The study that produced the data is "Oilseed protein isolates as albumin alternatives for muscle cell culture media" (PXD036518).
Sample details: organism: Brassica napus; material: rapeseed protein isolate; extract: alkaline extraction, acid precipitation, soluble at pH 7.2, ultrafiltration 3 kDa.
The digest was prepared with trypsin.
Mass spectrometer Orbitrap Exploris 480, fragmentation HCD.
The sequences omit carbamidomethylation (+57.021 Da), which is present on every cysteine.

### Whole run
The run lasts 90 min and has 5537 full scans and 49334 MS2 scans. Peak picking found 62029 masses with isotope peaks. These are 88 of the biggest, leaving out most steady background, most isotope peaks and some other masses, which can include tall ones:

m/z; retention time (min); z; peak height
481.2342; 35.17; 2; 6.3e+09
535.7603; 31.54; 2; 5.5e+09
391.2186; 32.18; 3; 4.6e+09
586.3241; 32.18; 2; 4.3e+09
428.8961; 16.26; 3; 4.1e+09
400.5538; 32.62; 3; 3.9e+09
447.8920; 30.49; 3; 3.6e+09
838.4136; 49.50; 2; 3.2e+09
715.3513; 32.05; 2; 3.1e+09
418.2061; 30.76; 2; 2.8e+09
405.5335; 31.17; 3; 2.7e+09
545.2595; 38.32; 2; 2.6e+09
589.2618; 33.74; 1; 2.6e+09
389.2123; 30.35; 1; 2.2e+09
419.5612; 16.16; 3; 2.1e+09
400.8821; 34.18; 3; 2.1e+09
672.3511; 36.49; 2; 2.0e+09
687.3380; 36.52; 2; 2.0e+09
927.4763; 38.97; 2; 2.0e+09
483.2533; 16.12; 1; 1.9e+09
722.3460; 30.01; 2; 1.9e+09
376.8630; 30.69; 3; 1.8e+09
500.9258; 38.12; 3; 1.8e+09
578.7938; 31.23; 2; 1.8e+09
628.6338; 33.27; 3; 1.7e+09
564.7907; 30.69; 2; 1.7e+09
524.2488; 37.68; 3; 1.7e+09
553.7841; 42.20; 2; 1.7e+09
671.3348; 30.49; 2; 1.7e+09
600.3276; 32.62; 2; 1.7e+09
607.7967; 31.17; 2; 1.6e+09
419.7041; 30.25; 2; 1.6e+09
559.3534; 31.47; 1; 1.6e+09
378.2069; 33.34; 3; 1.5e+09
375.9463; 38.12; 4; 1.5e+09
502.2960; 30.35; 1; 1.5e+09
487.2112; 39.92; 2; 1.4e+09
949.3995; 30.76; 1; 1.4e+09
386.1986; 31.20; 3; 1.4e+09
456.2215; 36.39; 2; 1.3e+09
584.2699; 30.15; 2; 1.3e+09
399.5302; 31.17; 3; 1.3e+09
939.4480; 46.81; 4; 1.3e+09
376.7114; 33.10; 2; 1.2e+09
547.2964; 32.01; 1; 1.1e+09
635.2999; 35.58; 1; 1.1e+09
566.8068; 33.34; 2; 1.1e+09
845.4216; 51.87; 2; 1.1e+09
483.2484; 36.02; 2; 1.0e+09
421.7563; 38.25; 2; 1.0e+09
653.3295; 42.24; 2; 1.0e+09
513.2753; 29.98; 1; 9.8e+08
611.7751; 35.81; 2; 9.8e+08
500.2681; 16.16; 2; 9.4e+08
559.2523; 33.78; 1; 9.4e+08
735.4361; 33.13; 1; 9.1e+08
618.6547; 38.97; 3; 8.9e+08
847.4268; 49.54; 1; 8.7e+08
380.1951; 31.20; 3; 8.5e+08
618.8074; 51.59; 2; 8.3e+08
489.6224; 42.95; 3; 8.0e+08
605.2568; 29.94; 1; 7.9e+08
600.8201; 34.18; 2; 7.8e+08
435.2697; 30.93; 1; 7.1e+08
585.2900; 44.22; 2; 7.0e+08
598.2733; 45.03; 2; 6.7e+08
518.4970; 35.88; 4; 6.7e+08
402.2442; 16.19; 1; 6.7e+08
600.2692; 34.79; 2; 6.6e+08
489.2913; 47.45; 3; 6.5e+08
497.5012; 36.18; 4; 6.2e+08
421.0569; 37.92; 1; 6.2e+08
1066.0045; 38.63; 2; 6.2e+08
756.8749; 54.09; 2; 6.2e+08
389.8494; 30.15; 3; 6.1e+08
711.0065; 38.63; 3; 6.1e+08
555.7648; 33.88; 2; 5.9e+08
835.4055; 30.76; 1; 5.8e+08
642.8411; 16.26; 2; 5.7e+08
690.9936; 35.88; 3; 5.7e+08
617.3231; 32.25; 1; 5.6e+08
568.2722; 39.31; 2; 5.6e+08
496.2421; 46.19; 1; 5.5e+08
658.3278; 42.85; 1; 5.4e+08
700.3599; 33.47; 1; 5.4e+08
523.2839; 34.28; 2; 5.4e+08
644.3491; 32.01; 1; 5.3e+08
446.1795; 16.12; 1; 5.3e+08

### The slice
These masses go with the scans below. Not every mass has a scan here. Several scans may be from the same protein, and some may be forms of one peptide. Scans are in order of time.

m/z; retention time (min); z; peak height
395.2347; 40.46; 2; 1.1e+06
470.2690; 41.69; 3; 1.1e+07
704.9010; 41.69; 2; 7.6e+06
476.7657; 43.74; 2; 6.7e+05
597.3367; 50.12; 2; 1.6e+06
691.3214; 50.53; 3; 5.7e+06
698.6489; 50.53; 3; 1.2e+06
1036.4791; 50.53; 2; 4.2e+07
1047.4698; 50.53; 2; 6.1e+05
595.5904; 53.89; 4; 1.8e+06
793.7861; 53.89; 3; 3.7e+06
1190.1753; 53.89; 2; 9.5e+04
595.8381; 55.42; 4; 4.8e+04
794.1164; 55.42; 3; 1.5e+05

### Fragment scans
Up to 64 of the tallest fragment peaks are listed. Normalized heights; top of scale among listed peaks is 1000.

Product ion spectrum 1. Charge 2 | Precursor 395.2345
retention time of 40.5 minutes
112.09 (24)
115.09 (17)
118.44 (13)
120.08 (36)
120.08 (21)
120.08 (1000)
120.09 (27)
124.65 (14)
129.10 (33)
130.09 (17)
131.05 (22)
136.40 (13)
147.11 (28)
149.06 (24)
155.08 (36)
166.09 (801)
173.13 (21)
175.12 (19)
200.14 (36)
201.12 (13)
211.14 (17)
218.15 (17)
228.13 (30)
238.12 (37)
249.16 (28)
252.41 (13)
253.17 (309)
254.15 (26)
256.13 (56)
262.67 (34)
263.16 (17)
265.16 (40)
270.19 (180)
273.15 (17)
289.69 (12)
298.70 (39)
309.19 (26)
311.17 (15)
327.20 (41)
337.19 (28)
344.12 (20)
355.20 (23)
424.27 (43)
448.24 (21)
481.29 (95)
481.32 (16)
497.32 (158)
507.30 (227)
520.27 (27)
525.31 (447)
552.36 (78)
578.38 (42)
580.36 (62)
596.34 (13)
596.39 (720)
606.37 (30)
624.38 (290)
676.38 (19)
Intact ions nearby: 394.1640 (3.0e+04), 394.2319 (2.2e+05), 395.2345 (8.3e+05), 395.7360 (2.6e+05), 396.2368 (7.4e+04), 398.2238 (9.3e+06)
Labelled peaks: 166.09 (y1 +F) | 265.16 (y2 +V) | 520.27 (y5 +PGT) | 676.38 (y6 +R) | 270.19 (b2 +LR) | 424.27 (b4 +PG) | 525.31 (b5 +T) | 263.16 (b5^2) | 624.38 (b6 +V) | 253.17 (b2-NH3) | 507.30 (b5-H2O) | 254.15 (b5-H2O^2) | 606.37 (b6-H2O) | 497.32 (a5) | 596.39 (a6) | 155.08 (internal-PG) | 173.13 (internal-TV-CO) | 201.12 (internal-TV) | 238.12 (internal-PGT-H2O) | 256.13 (internal-PGT) | 355.20 (internal-PGTV) | 112.09 (immonium R-NH3) | 120.08 (immonium F)
Suggested sequence: LRPGTVF, strong, 95%
Protein: hypothetical protein (BnaC03g61870D, A0A078HF78)

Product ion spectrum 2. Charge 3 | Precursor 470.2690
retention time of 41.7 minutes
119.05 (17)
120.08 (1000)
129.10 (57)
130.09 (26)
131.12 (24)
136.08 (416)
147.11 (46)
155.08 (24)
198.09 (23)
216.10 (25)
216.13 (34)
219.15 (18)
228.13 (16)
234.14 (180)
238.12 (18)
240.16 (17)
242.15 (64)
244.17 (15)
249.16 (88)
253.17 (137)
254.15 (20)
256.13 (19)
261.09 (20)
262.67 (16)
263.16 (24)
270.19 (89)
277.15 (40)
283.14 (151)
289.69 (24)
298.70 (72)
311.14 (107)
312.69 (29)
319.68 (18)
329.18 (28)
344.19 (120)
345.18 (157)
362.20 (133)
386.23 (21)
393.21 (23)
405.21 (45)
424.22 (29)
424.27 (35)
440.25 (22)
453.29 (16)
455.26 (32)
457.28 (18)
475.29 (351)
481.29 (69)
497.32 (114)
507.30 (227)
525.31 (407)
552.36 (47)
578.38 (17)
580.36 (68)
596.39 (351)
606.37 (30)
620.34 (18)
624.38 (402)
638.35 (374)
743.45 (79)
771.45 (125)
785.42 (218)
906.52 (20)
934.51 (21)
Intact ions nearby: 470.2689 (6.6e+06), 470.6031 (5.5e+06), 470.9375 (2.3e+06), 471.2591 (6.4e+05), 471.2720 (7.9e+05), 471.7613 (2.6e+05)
Against scan 1, the neutral mass is about 619.33 Da heavier. Recurring here: that scan's b2, b4, b5, b5^2 and b6. Shifted by that mass: scan 1's y1 to 785.42 (y6 here).
Labelled peaks: 147.11 (y1 +K) | 234.14 (y2 +S) | 362.20 (y3 +Q) | 475.29 (y4 +L) | 638.35 (y5 +Y) | 319.68 (y5^2) | 785.42 (y6 +F) | 393.21 (y6^2) | 270.19 (b2 +LR) | 424.27 (b4 +PG) | 525.31 (b5 +T) | 263.16 (b5^2) | 624.38 (b6 +V) | 312.69 (b6^2) | 771.45 (b7 +F) | 386.23 (b7^2) | 934.51 (b8 +Y) | 129.10 (y1-H2O) | 130.09 (y1-NH3) | 216.13 (y2-H2O) | 344.19 (y3-H2O) | 345.18 (y3-NH3) | 457.28 (y4-H2O) | 620.34 (y5-H2O) | 253.17 (b2-NH3) | 507.30 (b5-H2O) | 254.15 (b5-H2O^2) | 606.37 (b6-H2O) | 497.32 (a5) | 596.39 (a6) | 743.45 (a7) | 906.52 (a8) | 155.08 (internal-PG) | 198.09 (internal-QS-H2O) | 216.10 (internal-QS) | 238.12 (internal-PGT-H2O) | 242.15 (internal-LQ) | 249.16 (internal-YL-CO) | 256.13 (internal-PGT) | 277.15 (internal-YL) | 283.14 (internal-FY-CO) | 311.14 (internal-FY) | 329.18 (internal-LQS) | 405.21 (internal-YLQ) | 424.22 (internal-FYL) | 120.08 (immonium F) | 136.08 (immonium Y)
Suggested sequence: LRPGTVFYLQSK, very strong, 99%
Protein: hypothetical protein (BnaC03g61870D, A0A078HF78)

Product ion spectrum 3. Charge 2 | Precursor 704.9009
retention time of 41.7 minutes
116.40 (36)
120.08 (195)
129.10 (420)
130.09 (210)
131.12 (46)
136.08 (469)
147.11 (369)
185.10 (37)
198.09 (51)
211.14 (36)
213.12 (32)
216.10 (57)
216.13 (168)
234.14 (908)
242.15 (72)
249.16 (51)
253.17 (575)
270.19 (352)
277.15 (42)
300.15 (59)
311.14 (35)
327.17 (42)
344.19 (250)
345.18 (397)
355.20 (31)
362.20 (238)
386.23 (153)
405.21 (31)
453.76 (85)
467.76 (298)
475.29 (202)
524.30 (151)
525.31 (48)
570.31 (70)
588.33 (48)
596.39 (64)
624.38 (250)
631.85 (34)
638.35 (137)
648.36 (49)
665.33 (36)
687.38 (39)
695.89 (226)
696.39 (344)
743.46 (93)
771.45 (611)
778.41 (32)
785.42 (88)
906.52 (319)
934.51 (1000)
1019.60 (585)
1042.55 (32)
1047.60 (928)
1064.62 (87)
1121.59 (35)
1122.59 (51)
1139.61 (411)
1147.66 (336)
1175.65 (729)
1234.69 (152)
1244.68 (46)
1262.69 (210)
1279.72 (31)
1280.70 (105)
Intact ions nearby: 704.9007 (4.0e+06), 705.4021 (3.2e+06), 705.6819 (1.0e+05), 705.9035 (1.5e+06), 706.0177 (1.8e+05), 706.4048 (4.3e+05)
The same neutral mass as scan 2, in a different charge state and at about the same time. Recurring here: that scan's b7^2, b8, y1, y2, y3, y4, y5 and y6.
Labelled peaks: 147.11 (y1 +K) | 234.14 (y2 +S) | 362.20 (y3 +Q) | 475.29 (y4 +L) | 638.35 (y5 +Y) | 785.42 (y6 +F) | 1042.55 (y9 +GTV) | 1139.61 (y10 +P) | 570.31 (y10^2) | 648.36 (y11^2 +R) | 270.19 (b2 +LR) | 525.31 (b5 +PGT) | 624.38 (b6 +V) | 771.45 (b7 +F) | 386.23 (b7^2) | 934.51 (b8 +Y) | 467.76 (b8^2) | 1047.60 (b9 +L) | 524.30 (b9^2) | 1175.65 (b10 +Q) | 588.33 (b10^2) | 1262.69 (b11 +S) | 631.85 (b11^2) | 129.10 (y1-H2O) | 130.09 (y1-NH3) | 216.13 (y2-H2O) | 344.19 (y3-H2O) | 345.18 (y3-NH3) | 1121.59 (y10-H2O) | 1122.59 (y10-NH3) | 253.17 (b2-NH3) | 1244.68 (b11-H2O) | 596.39 (a6) | 743.46 (a7) | 906.52 (a8) | 1019.60 (a9) | 1147.66 (a10) | 1234.69 (a11) | 695.89 (p-H2O^2) | 696.39 (p-NH3^2) | 198.09 (internal-QS-H2O) | 216.10 (internal-QS) | 242.15 (internal-LQ) | 249.16 (internal-YL-CO) | 277.15 (internal-YL) | 311.14 (internal-FY) | 355.20 (internal-PGTV) | 405.21 (internal-YLQ) | 665.33 (internal-PGTVFY) | 120.08 (immonium F) | 136.08 (immonium Y)
Suggested sequence: LRPGTVFYLQSK, very strong, 99%
Protein: hypothetical protein (BnaC03g61870D, A0A078HF78)

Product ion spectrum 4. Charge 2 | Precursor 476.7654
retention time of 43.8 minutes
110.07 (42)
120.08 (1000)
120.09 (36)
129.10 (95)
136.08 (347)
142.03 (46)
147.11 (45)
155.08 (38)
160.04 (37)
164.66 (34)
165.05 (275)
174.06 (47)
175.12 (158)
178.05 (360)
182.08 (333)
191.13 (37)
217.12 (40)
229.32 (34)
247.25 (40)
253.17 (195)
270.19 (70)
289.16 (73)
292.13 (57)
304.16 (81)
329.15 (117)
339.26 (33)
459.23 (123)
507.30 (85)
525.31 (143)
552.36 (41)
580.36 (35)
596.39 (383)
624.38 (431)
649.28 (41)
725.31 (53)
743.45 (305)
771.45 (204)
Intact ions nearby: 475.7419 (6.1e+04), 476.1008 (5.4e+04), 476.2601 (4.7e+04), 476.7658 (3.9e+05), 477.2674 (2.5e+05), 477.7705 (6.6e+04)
Against scan 1, the neutral mass is about 163.06 Da heavier. Recurring here: scan 1's b2, b5 and b6. Shifted by that mass: that scan's y1 to 329.15 (y2 here).
Labelled peaks: 182.08 (y1 +Y) | 329.15 (y2 +F) | 270.19 (b2 +LR) | 525.31 (b5 +PGT) | 624.38 (b6 +V) | 771.45 (b7 +F) | 253.17 (b2-NH3) | 507.30 (b5-H2O) | 596.39 (a6) | 743.45 (a7) | 155.08 (internal-PG) | 120.08 (immonium F) | 136.08 (immonium Y)
Suggested sequence: LRPGTVFY, strong, 95%
Protein: hypothetical protein (BnaC03g61870D, A0A078HF78)

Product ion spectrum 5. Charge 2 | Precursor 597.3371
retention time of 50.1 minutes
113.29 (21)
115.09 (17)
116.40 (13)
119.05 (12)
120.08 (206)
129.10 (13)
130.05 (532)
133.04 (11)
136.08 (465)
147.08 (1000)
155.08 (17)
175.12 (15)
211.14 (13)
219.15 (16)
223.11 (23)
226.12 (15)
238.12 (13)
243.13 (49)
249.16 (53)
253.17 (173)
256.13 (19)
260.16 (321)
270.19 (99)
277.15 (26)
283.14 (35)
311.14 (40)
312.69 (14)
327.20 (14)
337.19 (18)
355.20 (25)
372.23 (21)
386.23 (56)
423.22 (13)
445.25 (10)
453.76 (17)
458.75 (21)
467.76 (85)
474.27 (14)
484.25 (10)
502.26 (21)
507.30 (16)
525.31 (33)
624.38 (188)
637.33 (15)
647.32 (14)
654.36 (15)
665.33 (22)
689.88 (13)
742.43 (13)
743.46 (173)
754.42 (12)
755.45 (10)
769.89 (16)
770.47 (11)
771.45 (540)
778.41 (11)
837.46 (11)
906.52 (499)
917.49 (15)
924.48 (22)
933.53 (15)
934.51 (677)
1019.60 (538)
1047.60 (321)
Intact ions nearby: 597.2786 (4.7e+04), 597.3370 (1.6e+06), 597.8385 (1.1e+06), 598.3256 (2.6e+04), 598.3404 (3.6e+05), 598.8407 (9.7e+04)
Compared with scan 2, this peptide measures about 215.13 Da lighter. Shared peaks include scan 2's b2, b5, b6, b6^2, b7, b7^2 and b8. Moved by the same mass: scan 2's y3 to 147.08 (y1 here), y4 to 260.16 (y2 here), y5 to 423.22 (y3 here).
Labelled peaks: 147.08 (y1 +Q) | 260.16 (y2 +L) | 423.22 (y3 +Y) | 924.48 (y8) | 270.19 (b2 +LR) | 525.31 (b5 +PGT) | 624.38 (b6 +V) | 312.69 (b6^2) | 771.45 (b7 +F) | 386.23 (b7^2) | 934.51 (b8 +Y) | 467.76 (b8^2) | 1047.60 (b9 +L) | 130.05 (y1-NH3) | 243.13 (y2-NH3) | 253.17 (b2-NH3) | 507.30 (b5-H2O) | 754.42 (b7-NH3) | 917.49 (b8-NH3) | 458.75 (b8-H2O^2) | 743.46 (a7) | 906.52 (a8) | 1019.60 (a9) | 155.08 (internal-PG) | 238.12 (internal-PGT-H2O) | 249.16 (internal-YL-CO) | 256.13 (internal-PGT) | 277.15 (internal-YL) | 283.14 (internal-FY-CO) | 311.14 (internal-FY) | 355.20 (internal-PGTV) | 502.26 (internal-PGTVF) | 665.33 (internal-PGTVFY) | 120.08 (immonium F) | 136.08 (immonium Y)
Suggested sequence: LRPGTVFYLQ, very strong, 99%
Protein: hypothetical protein (BnaC03g61870D, A0A078HF78)

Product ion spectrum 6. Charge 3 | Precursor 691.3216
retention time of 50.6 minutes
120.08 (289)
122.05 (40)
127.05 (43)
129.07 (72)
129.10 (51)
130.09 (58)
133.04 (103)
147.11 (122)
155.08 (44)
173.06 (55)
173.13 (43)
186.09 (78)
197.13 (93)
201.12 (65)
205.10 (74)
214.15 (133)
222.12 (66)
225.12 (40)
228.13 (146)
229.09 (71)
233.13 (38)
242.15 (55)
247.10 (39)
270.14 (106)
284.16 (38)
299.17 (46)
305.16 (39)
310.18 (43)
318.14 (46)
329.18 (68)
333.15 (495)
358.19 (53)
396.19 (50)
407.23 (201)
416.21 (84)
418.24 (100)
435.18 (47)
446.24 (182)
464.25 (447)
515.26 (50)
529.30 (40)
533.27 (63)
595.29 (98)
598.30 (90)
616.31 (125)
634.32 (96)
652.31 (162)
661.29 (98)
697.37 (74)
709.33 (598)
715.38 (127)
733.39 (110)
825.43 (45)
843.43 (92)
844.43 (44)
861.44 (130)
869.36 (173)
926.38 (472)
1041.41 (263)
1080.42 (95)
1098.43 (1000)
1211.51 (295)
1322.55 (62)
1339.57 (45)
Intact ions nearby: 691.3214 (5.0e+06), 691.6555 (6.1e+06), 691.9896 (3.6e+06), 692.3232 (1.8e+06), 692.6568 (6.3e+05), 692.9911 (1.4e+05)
Labelled peaks: 147.11 (y1 +K) | 310.18 (y2 +Y) | 407.23 (y3 +P) | 464.25 (y4 +G) | 595.29 (y5 +M) | 652.31 (y6 +G) | 709.33 (y7 +G) | 869.36 (y8 +C) | 435.18 (y8^2) | 926.38 (y9 +G) | 1041.41 (y10 +D) | 1098.43 (y11 +G) | 1211.51 (y12 +I) | 1339.57 (y13 +Q) | 205.10 (b2 +FG) | 333.15 (b3 +Q) | 446.24 (b4 +I) | 533.27 (b5 +S) | 634.32 (b6 +T) | 733.39 (b7 +V) | 861.44 (b8 +Q) | 129.10 (y1-H2O) | 130.09 (y1-NH3) | 318.14 (y6-NH3^2) | 1080.42 (y11-H2O) | 1322.55 (y13-NH3) | 661.29 (y13-H2O^2) | 515.26 (b5-H2O) | 616.31 (b6-H2O) | 715.38 (b7-H2O) | 843.43 (b8-H2O) | 844.43 (b8-NH3) | 305.16 (a3) | 418.24 (a4) | 155.08 (internal-GP) | 173.06 (internal-GD) | 173.13 (internal-IS-CO) | 186.09 (internal-GQ) | 201.12 (internal-IS) | 214.15 (internal-QI-CO) | 228.13 (internal-VQ) | 242.15 (internal-QI) | 299.17 (internal-GQI) | 329.18 (internal-QIS) | 416.21 (internal-STVQ) | 120.08 (immonium F) | 133.04 (immonium C(cam))
Suggested sequence: FGQISTVQIGDGCGGMGPYK, very strong, 99%
Protein: hypothetical protein (BnaC03g61870D, A0A078HF78)

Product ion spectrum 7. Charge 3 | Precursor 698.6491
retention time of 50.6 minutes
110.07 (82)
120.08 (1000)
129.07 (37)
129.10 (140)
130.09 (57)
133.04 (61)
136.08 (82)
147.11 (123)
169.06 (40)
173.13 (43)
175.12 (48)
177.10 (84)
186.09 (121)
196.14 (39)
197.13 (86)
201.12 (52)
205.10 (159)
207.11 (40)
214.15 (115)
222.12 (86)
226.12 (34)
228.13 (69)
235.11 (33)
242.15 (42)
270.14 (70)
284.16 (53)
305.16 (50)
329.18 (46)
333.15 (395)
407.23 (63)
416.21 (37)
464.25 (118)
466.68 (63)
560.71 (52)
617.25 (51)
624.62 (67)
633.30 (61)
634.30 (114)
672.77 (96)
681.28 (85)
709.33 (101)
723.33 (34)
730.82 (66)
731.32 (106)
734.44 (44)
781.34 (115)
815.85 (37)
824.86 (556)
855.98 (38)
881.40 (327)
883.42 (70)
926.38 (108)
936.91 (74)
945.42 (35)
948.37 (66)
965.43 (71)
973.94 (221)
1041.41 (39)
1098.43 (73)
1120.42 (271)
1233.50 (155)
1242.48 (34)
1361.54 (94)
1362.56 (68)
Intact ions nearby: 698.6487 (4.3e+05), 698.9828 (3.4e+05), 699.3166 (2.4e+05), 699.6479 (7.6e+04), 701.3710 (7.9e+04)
Relative to scan 6, this peptide measures about 21.98 Da heavier. Recurring here: that scan's b2, b3, y1, y3, y4, y7 and y9. Shifted by that mass: that scan's y11 to 1120.42, y12 to 1233.50.
Labelled peaks: 147.11 (y1 +K) | 407.23 (y3 +PY) | 464.25 (y4 +G) | 709.33 (y7 +GGM) | 926.38 (y9 +GC) | 1120.42 (y11 +GD[Cation:Na]) | 560.71 (y11^2) | 1233.50 (y12 +I) | 617.25 (y12^2) | 681.28 (y13^2 +Q) | 730.82 (y14^2 +V) | 781.34 (y15^2 +T) | 824.86 (y16^2 +S) | 881.40 (y17^2 +I) | 945.42 (y18^2 +Q) | 973.94 (y19^2 +G) | 205.10 (b2 +FG) | 333.15 (b3 +Q) | 129.10 (y1-H2O) | 130.09 (y1-NH3) | 672.77 (y13-NH3^2) | 815.85 (y16-H2O^2) | 936.91 (y18-NH3^2) | 965.43 (y19-NH3^2) | 177.10 (a2) | 305.16 (a3) | 173.13 (internal-IS-CO) | 186.09 (internal-GQ) | 201.12 (internal-IS) | 214.15 (internal-QI-CO) | 228.13 (internal-VQ) | 242.15 (internal-QI) | 329.18 (internal-QIS) | 416.21 (internal-STVQ) | 120.08 (immonium F) | 133.04 (immonium C(cam)) | 136.08 (immonium Y) | 731.32 (y14^2 iso1)
Suggested sequence: FGQISTVQIGDGCGGMGPYK, carrying a sodium ion in place of a proton (+21.982 Da) at an undetermined site, strong, 90%
Protein: hypothetical protein (BnaC03g61870D, A0A078HF78)

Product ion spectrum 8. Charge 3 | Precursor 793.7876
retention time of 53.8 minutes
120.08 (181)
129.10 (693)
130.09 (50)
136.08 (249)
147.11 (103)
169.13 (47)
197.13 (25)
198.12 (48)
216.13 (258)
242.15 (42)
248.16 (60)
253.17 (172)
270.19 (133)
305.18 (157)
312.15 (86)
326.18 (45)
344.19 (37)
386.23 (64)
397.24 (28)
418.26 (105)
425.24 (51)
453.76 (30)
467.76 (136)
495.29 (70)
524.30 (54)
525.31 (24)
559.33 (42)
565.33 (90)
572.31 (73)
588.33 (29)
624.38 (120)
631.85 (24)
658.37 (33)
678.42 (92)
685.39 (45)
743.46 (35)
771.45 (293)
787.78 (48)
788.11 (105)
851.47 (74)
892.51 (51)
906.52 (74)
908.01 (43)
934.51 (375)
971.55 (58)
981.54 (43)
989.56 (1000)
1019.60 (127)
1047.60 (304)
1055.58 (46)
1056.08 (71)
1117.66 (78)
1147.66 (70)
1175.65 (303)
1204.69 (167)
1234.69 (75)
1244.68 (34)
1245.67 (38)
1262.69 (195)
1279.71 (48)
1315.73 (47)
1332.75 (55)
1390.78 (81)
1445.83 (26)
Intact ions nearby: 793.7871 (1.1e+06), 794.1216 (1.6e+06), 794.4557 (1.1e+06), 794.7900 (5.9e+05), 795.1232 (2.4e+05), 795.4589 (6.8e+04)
Against scan 3, the neutral mass is about 970.55 Da heavier. The peaks in common include scan 3's b8^2, b9, b9^2, b10, b10^2, b11, b11^2 and y1. Shifted by that mass, divided by the ion's charge: that scan's y2 to 1204.69 (y11 here), y3 to 1332.75 (y12 here), y4 to 1445.83 (y13 here), y10^2 to 1055.58 (y19^2 here).
Labelled peaks: 147.11 (y1 +K) | 248.16 (y2 +T) | 305.18 (y3 +G) | 418.26 (y4 +L) | 565.33 (y5 +F) | 678.42 (y6 +I) | 892.51 (y8 +VD) | 989.56 (y9 +P) | 495.29 (y9^2) | 1117.66 (y10 +K) | 559.33 (y10^2) | 1204.69 (y11 +S) | 1332.75 (y12 +Q) | 1445.83 (y13 +L) | 1055.58 (y19^2) | 270.19 (b2 +LR) | 525.31 (b5 +PGT) | 624.38 (b6 +V) | 771.45 (b7 +F) | 386.23 (b7^2) | 934.51 (b8 +Y) | 467.76 (b8^2) | 1047.60 (b9 +L) | 524.30 (b9^2) | 1175.65 (b10 +Q) | 588.33 (b10^2) | 1262.69 (b11 +S) | 631.85 (b11^2) | 1390.78 (b12 +K) | 851.47 (b15^2 +PVD) | 908.01 (b16^2 +I) | 981.54 (b17^2 +F) | 129.10 (y1-H2O) | 130.09 (y1-NH3) | 971.55 (y9-H2O) | 1315.73 (y12-NH3) | 658.37 (y12-NH3^2) | 253.17 (b2-NH3) | 1244.68 (b11-H2O) | 743.46 (a7) | 906.52 (a8) | 1019.60 (a9) | 1147.66 (a10) | 1234.69 (a11) | 787.78 (p-H2O^3) | 788.11 (p-NH3^3) | 169.13 (internal-PV-CO) | 197.13 (internal-PV) | 198.12 (internal-SK-H2O) | 216.13 (internal-SK) | 242.15 (internal-LQ) | 312.15 (internal-PVD) | 326.18 (internal-QSK-H2O) | 344.19 (internal-QSK) | 425.24 (internal-PVDI) | 572.31 (internal-PVDIF) | 685.39 (internal-PVDIFL) | 120.08 (immonium F) | 136.08 (immonium Y) | 1056.08 (y19^2 iso1) | 1245.67 (b11-H2O iso1)
Suggested sequence: LRPGTVFYLQSKPVDIFLGTK, very strong, 99%
Protein: hypothetical protein (BnaC03g61870D, A0A078HF78)

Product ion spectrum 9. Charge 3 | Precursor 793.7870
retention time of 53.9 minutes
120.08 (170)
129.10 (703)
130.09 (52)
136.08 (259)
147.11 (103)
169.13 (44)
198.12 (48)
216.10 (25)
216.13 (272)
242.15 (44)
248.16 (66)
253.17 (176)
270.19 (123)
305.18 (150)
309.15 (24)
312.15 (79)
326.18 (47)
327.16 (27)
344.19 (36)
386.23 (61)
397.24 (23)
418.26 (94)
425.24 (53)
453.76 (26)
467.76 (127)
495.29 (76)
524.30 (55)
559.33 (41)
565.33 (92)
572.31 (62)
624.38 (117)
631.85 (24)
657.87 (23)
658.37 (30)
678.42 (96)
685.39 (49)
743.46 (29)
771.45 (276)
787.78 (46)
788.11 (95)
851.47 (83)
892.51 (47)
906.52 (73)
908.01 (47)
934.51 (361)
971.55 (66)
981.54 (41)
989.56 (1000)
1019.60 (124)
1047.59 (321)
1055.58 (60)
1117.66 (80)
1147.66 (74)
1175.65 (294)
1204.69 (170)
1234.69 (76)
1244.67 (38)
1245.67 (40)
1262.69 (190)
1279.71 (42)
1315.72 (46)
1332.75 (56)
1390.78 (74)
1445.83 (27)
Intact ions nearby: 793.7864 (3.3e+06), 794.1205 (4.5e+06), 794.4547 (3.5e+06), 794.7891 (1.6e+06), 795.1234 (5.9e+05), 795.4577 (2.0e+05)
Same precursor as scan 8 and at about the same time. The peaks in common include scan 8's y9, y9^2, y10, y10^2, y11, y12, y13 and y19^2.
Labelled peaks: 147.11 (y1 +K) | 248.16 (y2 +T) | 305.18 (y3 +G) | 418.26 (y4 +L) | 565.33 (y5 +F) | 678.42 (y6 +I) | 892.51 (y8 +VD) | 989.56 (y9 +P) | 495.29 (y9^2) | 1117.66 (y10 +K) | 559.33 (y10^2) | 1204.69 (y11 +S) | 1332.75 (y12 +Q) | 1445.83 (y13 +L) | 1055.58 (y19^2) | 270.19 (b2 +LR) | 624.38 (b6) | 771.45 (b7 +F) | 386.23 (b7^2) | 934.51 (b8 +Y) | 467.76 (b8^2) | 1047.59 (b9 +L) | 524.30 (b9^2) | 1175.65 (b10 +Q) | 1262.69 (b11 +S) | 631.85 (b11^2) | 1390.78 (b12 +K) | 851.47 (b15^2 +PVD) | 908.01 (b16^2 +I) | 981.54 (b17^2 +F) | 129.10 (y1-H2O) | 130.09 (y1-NH3) | 971.55 (y9-H2O) | 1315.72 (y12-NH3) | 657.87 (y12-H2O^2) | 658.37 (y12-NH3^2) | 253.17 (b2-NH3) | 1244.67 (b11-H2O) | 1245.67 (b11-NH3) | 743.46 (a7) | 906.52 (a8) | 1019.60 (a9) | 1147.66 (a10) | 1234.69 (a11) | 787.78 (p-H2O^3) | 788.11 (p-NH3^3) | 198.12 (internal-SK-H2O) | 216.10 (internal-QS) | 216.13 (internal-SK) | 242.15 (internal-LQ) | 312.15 (internal-PVD) | 326.18 (internal-QSK-H2O) | 344.19 (internal-QSK) | 425.24 (internal-PVDI) | 572.31 (internal-PVDIF) | 685.39 (internal-PVDIFL) | 120.08 (immonium F) | 136.08 (immonium Y)
Suggested sequence: LRPGTVFYLQSKPVDIFLGTK, very strong, 99%
Protein: hypothetical protein (BnaC03g61870D, A0A078HF78)

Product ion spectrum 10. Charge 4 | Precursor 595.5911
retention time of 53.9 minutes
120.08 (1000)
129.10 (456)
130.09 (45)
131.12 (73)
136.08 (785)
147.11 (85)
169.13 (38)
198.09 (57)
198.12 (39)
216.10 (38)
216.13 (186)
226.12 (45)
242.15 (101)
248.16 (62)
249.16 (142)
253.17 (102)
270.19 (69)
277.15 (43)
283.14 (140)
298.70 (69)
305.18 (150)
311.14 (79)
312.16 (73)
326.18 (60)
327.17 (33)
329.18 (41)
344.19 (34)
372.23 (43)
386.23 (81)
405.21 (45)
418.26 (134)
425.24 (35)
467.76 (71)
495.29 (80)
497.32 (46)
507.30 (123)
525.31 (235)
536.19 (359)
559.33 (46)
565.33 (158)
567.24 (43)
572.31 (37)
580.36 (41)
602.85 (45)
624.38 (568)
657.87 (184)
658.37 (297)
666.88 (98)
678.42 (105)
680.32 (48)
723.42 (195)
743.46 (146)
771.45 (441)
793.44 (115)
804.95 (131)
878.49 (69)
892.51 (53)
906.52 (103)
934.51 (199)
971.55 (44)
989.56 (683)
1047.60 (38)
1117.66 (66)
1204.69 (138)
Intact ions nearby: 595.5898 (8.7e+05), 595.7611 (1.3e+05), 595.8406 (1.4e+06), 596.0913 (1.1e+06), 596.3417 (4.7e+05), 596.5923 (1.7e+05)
Same neutral mass as scan 9, at another charge and at about the same time. Recurring here: that scan's y5, y6, y8, y9, y9^2, y10, y10^2 and y11.
Labelled peaks: 147.11 (y1 +K) | 248.16 (y2 +T) | 305.18 (y3 +G) | 418.26 (y4 +L) | 565.33 (y5 +F) | 678.42 (y6 +I) | 793.44 (y7 +D) | 892.51 (y8 +V) | 989.56 (y9 +P) | 495.29 (y9^2) | 1117.66 (y10 +K) | 559.33 (y10^2) | 1204.69 (y11 +S) | 602.85 (y11^2) | 666.88 (y12^2 +Q) | 723.42 (y13^2 +L) | 804.95 (y14^2 +Y) | 878.49 (y15^2 +F) | 270.19 (b2 +LR) | 525.31 (b5 +PGT) | 624.38 (b6 +V) | 771.45 (b7 +F) | 386.23 (b7^2) | 934.51 (b8 +Y) | 467.76 (b8^2) | 1047.60 (b9 +L) | 129.10 (y1-H2O) | 130.09 (y1-NH3) | 971.55 (y9-H2O) | 657.87 (y12-H2O^2) | 658.37 (y12-NH3^2) | 253.17 (b2-NH3) | 507.30 (b5-H2O) | 497.32 (a5) | 743.46 (a7) | 906.52 (a8) | 198.09 (internal-QS-H2O) | 198.12 (internal-SK-H2O) | 216.10 (internal-QS) | 216.13 (internal-SK) | 242.15 (internal-LQ) | 249.16 (internal-YL-CO) | 277.15 (internal-YL) | 283.14 (internal-FY-CO) | 311.14 (internal-FY) | 312.16 (internal-PVD) | 326.18 (internal-QSK-H2O) | 329.18 (internal-LQS) | 344.19 (internal-QSK) | 405.21 (internal-YLQ) | 425.24 (internal-PVDI) | 572.31 (internal-PVDIF) | 120.08 (immonium F) | 136.08 (immonium Y)
Suggested sequence: LRPGTVFYLQSKPVDIFLGTK, very strong, 99%
Protein: hypothetical protein (BnaC03g61870D, A0A078HF78)

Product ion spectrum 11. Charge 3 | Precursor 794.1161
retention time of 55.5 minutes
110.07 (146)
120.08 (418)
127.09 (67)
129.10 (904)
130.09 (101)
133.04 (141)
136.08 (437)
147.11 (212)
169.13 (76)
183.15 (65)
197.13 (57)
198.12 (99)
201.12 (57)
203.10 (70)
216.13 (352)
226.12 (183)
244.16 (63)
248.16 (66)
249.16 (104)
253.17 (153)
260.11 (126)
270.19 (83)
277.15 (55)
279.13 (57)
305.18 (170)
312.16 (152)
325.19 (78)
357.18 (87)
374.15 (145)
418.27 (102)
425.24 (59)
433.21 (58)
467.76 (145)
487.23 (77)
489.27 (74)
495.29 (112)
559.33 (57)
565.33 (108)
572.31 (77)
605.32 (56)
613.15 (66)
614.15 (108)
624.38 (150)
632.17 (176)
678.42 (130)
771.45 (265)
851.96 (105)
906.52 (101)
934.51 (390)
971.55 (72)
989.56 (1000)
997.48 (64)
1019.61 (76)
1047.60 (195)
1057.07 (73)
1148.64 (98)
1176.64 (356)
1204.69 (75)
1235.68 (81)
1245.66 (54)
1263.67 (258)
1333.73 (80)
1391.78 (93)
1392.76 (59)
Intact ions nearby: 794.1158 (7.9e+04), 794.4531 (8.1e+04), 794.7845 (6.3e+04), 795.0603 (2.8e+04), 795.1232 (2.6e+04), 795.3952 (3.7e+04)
Relative to scan 8, this peptide measures about 0.99 Da heavier. Shared peaks include that scan's y3, y4, y5, y6, y9, y9^2, y10^2 and y11. Moved by the same mass, divided by the ion's charge: that scan's b10 to 1176.64, b11 to 1263.67, b15^2 to 851.96, y12 to 1333.73.
Labelled peaks: 147.11 (y1 +K) | 248.16 (y2 +T) | 305.18 (y3 +G) | 418.27 (y4 +L) | 565.33 (y5 +F) | 678.42 (y6 +I) | 989.56 (y9 +PVD) | 495.29 (y9^2) | 559.33 (y10^2 +K) | 1204.69 (y11 +S) | 1333.73 (y12 +Q[Deamidated]) | 270.19 (b2 +LR) | 624.38 (b6) | 771.45 (b7 +F) | 934.51 (b8 +Y) | 467.76 (b8^2) | 1047.60 (b9 +L) | 1176.64 (b10 +Q[Deamidated]) | 1263.67 (b11 +S) | 851.96 (b15^2) | 129.10 (y1-H2O) | 130.09 (y1-NH3) | 201.12 (y4-NH3^2) | 971.55 (y9-H2O) | 253.17 (b2-NH3) | 127.09 (b2-NH3^2) | 1245.66 (b11-H2O) | 906.52 (a8) | 1148.64 (a10) | 1235.68 (a11) | 169.13 (internal-PV-CO) | 197.13 (internal-PV) | 198.12 (internal-SK-H2O) | 216.13 (internal-SK) | 249.16 (internal-YL-CO) | 277.15 (internal-YL) | 312.16 (internal-PVD) | 425.24 (internal-PVDI) | 489.27 (internal-DIFL) | 572.31 (internal-PVDIF) | 120.08 (immonium F) | 136.08 (immonium Y)
Suggested sequence: LRPGTVFYLQ[Deamidated]SKPVDIFLGTK, very strong, 99%
Protein: hypothetical protein (BnaC03g61870D, A0A078HF78)

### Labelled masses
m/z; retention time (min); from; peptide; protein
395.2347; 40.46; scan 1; LRPGTVF; hypothetical protein (A0A078HF78)
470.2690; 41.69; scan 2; LRPGTVFYLQSK; hypothetical protein (A0A078HF78)
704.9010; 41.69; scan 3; LRPGTVFYLQSK; hypothetical protein (A0A078HF78)
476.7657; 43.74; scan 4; LRPGTVFY; hypothetical protein (A0A078HF78)
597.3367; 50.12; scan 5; LRPGTVFYLQ; hypothetical protein (A0A078HF78)
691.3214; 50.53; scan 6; FGQISTVQIGDGCGGMGPYK; hypothetical protein (A0A078HF78)
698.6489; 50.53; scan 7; FGQISTVQIGDGCGGMGPYK with a sodium ion in place of a proton (+21.982 Da) (unlocalised); hypothetical protein (A0A078HF78)
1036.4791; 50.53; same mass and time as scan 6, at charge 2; FGQISTVQIGDGCGGMGPYK; hypothetical protein (A0A078HF78)
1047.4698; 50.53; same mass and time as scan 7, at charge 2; FGQISTVQIGDGCGGMGPYK, carrying a sodium ion in place of a proton (+21.982 Da) at an undetermined site; hypothetical protein (A0A078HF78)
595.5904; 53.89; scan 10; LRPGTVFYLQSKPVDIFLGTK; hypothetical protein (A0A078HF78)
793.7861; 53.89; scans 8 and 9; LRPGTVFYLQSKPVDIFLGTK; hypothetical protein (A0A078HF78)
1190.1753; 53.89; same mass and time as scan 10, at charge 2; LRPGTVFYLQSKPVDIFLGTK; hypothetical protein (A0A078HF78)
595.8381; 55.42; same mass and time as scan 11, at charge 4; LRPGTVFYLQ[Deamidated]SKPVDIFLGTK; hypothetical protein (A0A078HF78)
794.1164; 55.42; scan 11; LRPGTVFYLQ[Deamidated]SKPVDIFLGTK; hypothetical protein (A0A078HF78)

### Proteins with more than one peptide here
- Scans 1, 2, 3, 4, 5, 6, 7, 8, 9, 10 and 11: 6 peptides of hypothetical protein (BnaC03g61870D, A0A078HF78). These scans cover residues 72-91 and 143-163 of its 577 residues.